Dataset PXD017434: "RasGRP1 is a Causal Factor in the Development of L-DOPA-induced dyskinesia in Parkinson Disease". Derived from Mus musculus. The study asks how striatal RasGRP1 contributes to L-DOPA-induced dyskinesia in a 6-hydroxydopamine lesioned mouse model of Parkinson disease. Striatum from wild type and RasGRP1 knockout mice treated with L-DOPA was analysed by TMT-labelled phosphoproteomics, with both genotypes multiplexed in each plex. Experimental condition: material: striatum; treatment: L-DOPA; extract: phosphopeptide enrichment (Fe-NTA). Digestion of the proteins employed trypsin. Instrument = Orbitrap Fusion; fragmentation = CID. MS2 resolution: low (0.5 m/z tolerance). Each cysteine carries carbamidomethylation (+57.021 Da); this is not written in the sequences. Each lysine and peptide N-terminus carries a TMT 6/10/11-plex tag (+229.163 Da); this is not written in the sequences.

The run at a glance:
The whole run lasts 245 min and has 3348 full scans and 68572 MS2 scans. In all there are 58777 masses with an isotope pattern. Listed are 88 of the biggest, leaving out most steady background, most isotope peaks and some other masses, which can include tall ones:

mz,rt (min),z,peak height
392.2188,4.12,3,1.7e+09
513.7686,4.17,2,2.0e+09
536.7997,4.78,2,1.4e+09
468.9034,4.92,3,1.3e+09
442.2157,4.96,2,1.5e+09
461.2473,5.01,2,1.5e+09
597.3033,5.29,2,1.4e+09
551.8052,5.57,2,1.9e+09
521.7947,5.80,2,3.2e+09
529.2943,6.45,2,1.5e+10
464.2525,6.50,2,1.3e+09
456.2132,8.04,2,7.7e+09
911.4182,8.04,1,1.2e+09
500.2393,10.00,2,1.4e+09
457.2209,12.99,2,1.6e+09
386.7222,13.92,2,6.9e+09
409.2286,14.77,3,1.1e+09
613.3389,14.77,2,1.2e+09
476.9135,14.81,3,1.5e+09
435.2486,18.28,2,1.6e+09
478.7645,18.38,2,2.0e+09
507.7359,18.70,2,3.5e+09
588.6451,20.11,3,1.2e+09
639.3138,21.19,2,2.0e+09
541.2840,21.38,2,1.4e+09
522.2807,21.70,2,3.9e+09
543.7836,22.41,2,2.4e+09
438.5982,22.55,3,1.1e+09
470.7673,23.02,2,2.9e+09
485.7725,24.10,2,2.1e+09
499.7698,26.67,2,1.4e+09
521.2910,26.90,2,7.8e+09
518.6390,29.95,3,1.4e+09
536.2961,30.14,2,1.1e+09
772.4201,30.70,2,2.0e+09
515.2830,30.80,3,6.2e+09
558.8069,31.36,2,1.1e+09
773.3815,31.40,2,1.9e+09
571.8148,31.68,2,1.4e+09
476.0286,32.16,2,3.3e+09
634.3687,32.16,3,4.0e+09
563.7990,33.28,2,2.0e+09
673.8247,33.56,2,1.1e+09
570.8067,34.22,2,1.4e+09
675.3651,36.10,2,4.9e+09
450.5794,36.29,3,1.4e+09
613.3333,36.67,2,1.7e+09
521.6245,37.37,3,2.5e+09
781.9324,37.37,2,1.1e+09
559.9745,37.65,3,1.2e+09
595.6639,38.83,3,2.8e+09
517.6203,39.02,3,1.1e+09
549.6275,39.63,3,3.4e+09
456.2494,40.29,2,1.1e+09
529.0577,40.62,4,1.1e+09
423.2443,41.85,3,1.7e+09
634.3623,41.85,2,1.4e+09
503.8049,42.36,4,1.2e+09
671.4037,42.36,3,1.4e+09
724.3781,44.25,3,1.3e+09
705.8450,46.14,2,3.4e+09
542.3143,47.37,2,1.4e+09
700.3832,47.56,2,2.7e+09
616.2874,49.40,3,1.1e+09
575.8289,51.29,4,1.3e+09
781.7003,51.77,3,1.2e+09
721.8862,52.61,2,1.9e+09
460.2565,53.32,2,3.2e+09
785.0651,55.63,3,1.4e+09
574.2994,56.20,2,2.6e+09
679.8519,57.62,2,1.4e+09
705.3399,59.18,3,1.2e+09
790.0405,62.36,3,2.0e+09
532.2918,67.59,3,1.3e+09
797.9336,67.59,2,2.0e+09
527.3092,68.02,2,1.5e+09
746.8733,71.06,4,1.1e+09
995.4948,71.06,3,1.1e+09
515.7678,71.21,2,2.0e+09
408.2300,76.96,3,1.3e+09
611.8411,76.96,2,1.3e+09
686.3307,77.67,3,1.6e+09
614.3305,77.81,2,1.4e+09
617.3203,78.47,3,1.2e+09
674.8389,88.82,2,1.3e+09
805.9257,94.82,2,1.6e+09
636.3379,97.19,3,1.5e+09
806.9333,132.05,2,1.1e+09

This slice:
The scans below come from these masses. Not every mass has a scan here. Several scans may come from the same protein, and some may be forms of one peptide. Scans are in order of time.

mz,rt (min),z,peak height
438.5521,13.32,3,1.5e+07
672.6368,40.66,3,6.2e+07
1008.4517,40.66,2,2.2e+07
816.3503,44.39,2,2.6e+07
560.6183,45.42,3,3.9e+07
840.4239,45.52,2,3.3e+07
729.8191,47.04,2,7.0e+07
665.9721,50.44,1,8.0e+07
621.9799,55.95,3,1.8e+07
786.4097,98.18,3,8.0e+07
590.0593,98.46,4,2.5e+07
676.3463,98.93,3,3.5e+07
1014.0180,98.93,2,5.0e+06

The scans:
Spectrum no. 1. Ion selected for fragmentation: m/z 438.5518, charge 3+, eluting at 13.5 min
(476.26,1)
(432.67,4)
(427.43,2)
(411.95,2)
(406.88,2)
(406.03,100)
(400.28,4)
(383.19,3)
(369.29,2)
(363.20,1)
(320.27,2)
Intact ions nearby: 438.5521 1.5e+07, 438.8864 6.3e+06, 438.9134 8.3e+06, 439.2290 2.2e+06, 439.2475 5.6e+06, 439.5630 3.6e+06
Fragment assignments:
320.27  b4-H3PO4(2+)
427.43  b6-H3PO4(2+)
406.03  precursor-H3PO4(3+)
432.67  precursor-H2O(3+)
Possible identities: {"RS(ph)PSVDSTR": "65%", "RSPS(ph)VDSTR": "20%"}

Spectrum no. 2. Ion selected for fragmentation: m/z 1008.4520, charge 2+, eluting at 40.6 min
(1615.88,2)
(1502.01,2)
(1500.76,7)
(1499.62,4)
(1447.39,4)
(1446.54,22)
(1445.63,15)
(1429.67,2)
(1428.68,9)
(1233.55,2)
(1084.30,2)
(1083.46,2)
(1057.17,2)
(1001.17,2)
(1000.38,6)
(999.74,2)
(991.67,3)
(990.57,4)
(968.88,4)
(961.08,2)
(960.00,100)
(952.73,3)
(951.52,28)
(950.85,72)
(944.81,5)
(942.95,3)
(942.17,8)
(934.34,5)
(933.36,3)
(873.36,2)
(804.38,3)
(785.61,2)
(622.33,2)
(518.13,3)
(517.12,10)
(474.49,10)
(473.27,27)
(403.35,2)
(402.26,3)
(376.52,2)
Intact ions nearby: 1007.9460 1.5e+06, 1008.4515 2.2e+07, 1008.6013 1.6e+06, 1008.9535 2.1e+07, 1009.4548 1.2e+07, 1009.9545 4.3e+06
Fragment assignments:
473.27  y2 +PK
1083.46  y8
1428.68  y11 +SEE
1499.62  y12 +A
402.26  b2 +GD
517.12  b3 +D
804.38  b6 +ASE
933.36  b7 +E
990.57  b8 +G
1445.63  b13-H3PO4
518.13  b3 M+1
1429.67  y11 M+1
Possible identities: {"GDDASEEGQNGSS(ph)PK": "85%", "GDDASEEGQNGS(ph)SPK": "15%"}

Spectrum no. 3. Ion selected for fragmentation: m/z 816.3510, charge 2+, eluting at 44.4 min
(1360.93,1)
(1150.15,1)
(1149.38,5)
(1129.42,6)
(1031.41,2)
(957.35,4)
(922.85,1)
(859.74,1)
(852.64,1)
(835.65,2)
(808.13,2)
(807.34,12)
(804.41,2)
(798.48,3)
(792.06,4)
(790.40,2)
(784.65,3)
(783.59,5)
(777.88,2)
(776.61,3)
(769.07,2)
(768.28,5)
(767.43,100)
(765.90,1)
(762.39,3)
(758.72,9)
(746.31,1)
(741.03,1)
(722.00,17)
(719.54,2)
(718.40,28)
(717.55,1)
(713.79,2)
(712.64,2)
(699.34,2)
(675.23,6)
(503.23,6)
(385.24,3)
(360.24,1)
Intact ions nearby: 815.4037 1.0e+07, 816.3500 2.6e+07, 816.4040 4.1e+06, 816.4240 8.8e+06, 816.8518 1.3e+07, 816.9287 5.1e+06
Fragment assignments:
385.24  y3 +PLR
957.35  y8
1129.42  y10 +GD
503.23  b3 +ASD
675.23  b5 +GD
762.39  b6 +S
1031.41  y10-H3PO4
1149.38  b10-H3PO4
360.24  a2
767.43  precursor-H3PO4(2+)
807.34  precursor-H2O(2+)
Possible identities: {"ASDGDSGTCS(ph)PLR": "50%", "ASDGDS(ph)GTCSPLR": "5%", "ASDGDSGT(ph)CSPLR": "5%", "something unlisted": "40%"}

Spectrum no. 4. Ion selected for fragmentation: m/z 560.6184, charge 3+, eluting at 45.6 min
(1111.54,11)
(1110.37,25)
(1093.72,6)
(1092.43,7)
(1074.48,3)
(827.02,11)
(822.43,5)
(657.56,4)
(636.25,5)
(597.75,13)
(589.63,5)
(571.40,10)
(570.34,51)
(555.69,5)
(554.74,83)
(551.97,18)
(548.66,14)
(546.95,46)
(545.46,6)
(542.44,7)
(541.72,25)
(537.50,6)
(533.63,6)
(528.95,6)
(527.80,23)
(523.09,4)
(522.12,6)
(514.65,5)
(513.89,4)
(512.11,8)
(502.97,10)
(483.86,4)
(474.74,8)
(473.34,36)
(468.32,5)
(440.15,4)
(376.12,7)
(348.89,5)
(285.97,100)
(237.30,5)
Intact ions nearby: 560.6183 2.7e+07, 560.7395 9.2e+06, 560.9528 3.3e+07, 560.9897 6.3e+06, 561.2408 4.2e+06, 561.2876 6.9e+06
Fragment assignments:
376.12  y1 +K
473.34  y2 +P
237.30  y2(2+)
570.34  y3 +P
285.97  y3(2+)
468.32  b2 +GT(ph)
636.25  b4 +PA
822.43  b6 +GE
483.86  b8(2+) +GS
512.11  b9(2+) +G
1110.37  b10 +S
513.89  y9-H2O(2+)
597.75  y11-H2O(2+)
474.74  b8-H2O(2+)
1092.43  b10-H2O
546.95  b10-H2O(2+)
554.74  precursor-H2O(3+)
571.40  y3 M+1
1111.54  b10 M+1
Possible identities: {"GT(ph)PAGEGSGSPPK": "95%"}

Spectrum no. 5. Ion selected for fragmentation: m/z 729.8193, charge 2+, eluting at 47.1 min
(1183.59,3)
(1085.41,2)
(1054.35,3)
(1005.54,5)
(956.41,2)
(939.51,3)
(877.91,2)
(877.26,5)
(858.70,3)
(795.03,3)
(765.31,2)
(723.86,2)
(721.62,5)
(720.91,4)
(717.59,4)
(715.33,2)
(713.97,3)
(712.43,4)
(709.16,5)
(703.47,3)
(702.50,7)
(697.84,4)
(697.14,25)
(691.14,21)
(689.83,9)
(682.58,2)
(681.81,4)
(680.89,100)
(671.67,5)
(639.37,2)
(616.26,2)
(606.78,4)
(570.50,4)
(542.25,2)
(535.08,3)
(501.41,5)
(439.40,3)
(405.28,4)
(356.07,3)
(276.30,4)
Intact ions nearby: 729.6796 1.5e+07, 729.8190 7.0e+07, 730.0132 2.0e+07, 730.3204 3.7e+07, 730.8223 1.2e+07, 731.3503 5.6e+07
Fragment assignments:
276.30  y2 +TR
405.28  y3 +E
1005.54  y8
712.43  b4
939.51  b6 +NL
1054.35  b7 +D
1183.59  b8 +E
956.41  b7-H3PO4
1085.41  b8-H3PO4
680.89  precursor-H3PO4(2+)
720.91  precursor-H2O(2+)
Possible identities: {"GS(ph)EENLDETR": "99%"}

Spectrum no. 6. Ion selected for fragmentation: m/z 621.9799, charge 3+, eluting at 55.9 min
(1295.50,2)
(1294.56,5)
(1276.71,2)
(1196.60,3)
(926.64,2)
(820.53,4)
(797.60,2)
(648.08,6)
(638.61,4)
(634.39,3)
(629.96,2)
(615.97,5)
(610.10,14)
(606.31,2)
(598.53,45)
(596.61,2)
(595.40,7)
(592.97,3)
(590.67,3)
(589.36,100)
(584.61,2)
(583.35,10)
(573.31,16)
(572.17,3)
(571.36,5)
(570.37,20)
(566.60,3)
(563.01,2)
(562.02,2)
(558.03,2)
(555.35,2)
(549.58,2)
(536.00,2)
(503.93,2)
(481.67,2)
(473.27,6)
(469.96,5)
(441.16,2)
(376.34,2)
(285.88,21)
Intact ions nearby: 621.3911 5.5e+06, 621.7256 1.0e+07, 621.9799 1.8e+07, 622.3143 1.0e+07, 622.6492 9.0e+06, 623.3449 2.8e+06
Compared with scan 4, the neutral mass is about 184.08 Da heavier. Shared peaks include that scan's y1, y2, y3 and y3(2+). Moved by the same mass: scan 4's b10 to 1294.56 (b12 here).
Fragment assignments:
376.34  y1 +K
473.27  y2 +P
570.37  y3 +P
285.88  y3(2+)
469.96  y7(2+)
598.53  y10(2+) +AGE
926.64  b8
1294.56  b12
1196.60  b12-H3PO4
589.36  precursor-H3PO4(3+)
571.36  y3 M+1
Possible identities: {"SPGTPAGEGSGS(ph)PPK": "75%", "SPGTPAGEGS(ph)GSPPK": "20%"}

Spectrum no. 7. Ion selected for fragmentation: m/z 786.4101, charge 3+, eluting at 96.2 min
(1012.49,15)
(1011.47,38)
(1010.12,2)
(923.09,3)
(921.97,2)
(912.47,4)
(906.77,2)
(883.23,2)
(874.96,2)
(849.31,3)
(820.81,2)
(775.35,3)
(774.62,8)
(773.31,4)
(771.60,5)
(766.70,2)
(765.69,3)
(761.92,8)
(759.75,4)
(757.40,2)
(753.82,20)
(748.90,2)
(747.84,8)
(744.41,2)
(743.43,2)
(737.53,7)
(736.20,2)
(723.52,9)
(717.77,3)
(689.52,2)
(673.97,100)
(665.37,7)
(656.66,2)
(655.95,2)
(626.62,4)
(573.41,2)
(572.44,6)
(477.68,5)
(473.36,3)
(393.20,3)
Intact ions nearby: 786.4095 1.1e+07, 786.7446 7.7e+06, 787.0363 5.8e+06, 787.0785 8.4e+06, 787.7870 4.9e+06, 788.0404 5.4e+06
Fragment assignments:
572.44  y3 +PVK
673.97  y10(2+)
723.52  y11(2+) +V
912.47  b7
1011.47  b8 +V
874.96  y15-H3PO4(2+)
573.41  y3 M+1
1012.49  b8 M+1
Possible identities: {"SPPDQSAVPNT(ph)PPSTPVK": "75%", "SPPDQSAVPNTPPST(ph)PVK": "10%", "something unlisted": "15%"}

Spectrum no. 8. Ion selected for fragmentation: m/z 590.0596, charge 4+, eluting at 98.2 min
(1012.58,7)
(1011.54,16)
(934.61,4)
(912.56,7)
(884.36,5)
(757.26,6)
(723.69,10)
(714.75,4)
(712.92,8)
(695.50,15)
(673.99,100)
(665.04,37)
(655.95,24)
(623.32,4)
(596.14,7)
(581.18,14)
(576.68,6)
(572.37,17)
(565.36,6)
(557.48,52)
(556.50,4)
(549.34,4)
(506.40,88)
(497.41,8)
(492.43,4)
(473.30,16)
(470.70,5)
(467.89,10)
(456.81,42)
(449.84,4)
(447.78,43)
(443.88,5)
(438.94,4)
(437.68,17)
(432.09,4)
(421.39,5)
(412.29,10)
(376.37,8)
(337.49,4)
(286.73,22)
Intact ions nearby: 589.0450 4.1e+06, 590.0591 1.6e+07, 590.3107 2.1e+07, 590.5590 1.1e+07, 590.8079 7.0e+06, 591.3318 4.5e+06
Fragment assignments:
376.37  y1 +K
572.37  y3 +PV
286.73  y3(2+)
337.49  y4(2+) +T
673.99  y10(2+)
723.69  y11(2+) +V
912.56  b7
456.81  b7(2+)
1011.54  b8 +V
506.40  b8(2+)
576.68  y9-H3PO4(2+)
665.04  y10-H2O(2+)
1012.58  b8 M+1
Possible identities: {"SPPDQSAVPNT(ph)PPSTPVK": "60%", "SPPDQSAVPNTPPST(ph)PVK": "20%", "SPPDQSAVPNTPPS(ph)TPVK": "10%"}

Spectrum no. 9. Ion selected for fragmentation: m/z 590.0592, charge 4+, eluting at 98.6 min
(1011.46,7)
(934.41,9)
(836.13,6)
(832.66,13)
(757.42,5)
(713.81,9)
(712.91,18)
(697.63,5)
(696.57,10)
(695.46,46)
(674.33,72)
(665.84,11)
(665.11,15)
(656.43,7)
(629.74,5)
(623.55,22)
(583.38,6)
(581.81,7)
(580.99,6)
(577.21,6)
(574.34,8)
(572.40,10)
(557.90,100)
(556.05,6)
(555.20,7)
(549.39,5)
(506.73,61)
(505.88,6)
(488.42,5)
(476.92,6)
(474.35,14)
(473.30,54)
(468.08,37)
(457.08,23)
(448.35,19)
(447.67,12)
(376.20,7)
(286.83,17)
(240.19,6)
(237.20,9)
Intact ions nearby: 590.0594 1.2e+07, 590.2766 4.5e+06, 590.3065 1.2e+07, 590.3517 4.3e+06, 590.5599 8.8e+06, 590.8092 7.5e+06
Fragment assignments:
376.20  y1 +K
572.40  y3 +PV
286.83  y3(2+)
1011.46  b8
656.43  y4-NH3
674.33  y10(2+) or y11-H3PO4(2+)
Possible identities: {"SPPDQSAVPNT(ph)PPSTPVK": "30%", "SPPDQSAVPNTPPST(ph)PVK": "15%", "SPPDQSAVPNTPPS(ph)TPVK": "5%", "something unlisted": "50%"}

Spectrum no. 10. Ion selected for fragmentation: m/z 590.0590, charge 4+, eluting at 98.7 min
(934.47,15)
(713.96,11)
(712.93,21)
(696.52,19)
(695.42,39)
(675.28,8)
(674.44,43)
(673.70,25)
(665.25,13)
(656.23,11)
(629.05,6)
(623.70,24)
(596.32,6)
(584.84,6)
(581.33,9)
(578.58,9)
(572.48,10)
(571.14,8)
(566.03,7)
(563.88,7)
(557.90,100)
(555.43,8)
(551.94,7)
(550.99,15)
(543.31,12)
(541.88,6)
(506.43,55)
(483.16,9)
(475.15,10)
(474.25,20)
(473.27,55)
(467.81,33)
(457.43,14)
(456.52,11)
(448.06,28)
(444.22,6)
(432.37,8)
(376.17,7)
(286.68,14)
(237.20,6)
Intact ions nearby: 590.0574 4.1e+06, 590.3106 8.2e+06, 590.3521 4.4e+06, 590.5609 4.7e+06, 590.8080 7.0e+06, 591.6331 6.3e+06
Fragment assignments:
376.17  y1 +K
572.48  y3 +PV
506.43  b8(2+)
457.43  y2-H2O
673.70  y4 or y10(2+)
Possible identities: {"SPPDQSAVPNT(ph)PPSTPVK": "50%", "SPPDQSAVPNTPPST(ph)PVK": "25%", "SPPDQSAVPNTPPS(ph)TPVK": "10%", "something unlisted": "15%"}

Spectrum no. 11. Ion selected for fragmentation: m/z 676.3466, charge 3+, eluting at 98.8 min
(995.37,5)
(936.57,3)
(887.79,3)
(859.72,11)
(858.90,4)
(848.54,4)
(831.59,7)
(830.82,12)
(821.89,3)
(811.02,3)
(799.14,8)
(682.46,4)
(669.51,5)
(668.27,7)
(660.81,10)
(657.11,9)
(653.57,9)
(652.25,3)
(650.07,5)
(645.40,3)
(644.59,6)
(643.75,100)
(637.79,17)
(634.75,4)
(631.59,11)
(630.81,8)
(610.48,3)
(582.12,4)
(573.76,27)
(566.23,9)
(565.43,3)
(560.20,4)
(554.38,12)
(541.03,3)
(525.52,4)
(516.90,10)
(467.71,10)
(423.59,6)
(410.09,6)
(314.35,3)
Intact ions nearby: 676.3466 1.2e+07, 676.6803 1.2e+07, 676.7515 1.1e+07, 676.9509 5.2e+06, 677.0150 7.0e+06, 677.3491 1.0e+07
Fragment assignments:
668.27  y7
995.37  y10 +VEV
516.90  b4(2+)
566.23  b5(2+) +V
936.57  b13(2+)
467.71  b4-H3PO4(2+)
582.12  b6-H3PO4(2+)
631.59  b7-H3PO4(2+)
799.14  b10-H2O(2+)
858.90  b12-H3PO4(2+)
887.79  b13-H3PO4(2+)
643.75  precursor-H3PO4(3+)
Possible identities: {"KYS(ph)DVEVPASVTGH": "99%"}

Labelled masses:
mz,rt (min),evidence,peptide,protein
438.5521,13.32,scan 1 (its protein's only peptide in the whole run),RS(ph)PSVDSTR (site uncertain),Arvcf (rests on one peptide)
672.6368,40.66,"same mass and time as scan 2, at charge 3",GDDASEEGQNGSS(ph)PK (site uncertain),Add1
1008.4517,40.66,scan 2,GDDASEEGQNGSS(ph)PK (site uncertain),Add1
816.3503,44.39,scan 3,ASDGDSGTCS(ph)PLR (uncertain),"Add1, if the peptide is right"
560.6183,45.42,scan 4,GT(ph)PAGEGSGSPPK,Add1
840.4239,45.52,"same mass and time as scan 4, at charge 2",GT(ph)PAGEGSGSPPK,Add1
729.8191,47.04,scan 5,GS(ph)EENLDETR,Add1
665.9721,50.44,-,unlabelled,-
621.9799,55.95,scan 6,SPGTPAGEGSGS(ph)PPK (site uncertain),Add1
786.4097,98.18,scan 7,SPPDQSAVPNT(ph)PPSTPVK (site uncertain),Add1
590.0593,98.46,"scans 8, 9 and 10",SPPDQSAVPNT(ph)PPSTPVK (site uncertain),Add1
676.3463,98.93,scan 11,KYS(ph)DVEVPASVTGH,Add1
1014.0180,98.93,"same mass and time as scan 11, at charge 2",KYS(ph)DVEVPASVTGH,Add1

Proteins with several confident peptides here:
- Scans 2, 4, 5, 6, 7, 8, 10 and 11: 6 peptides of Alpha-adducin (Add1, Q9QYC0). These scans cover residues 355-369, 406-419, 453-467, 585-594 and 600-617 of its 735 residues. Scans 3 and 9 may belong here too.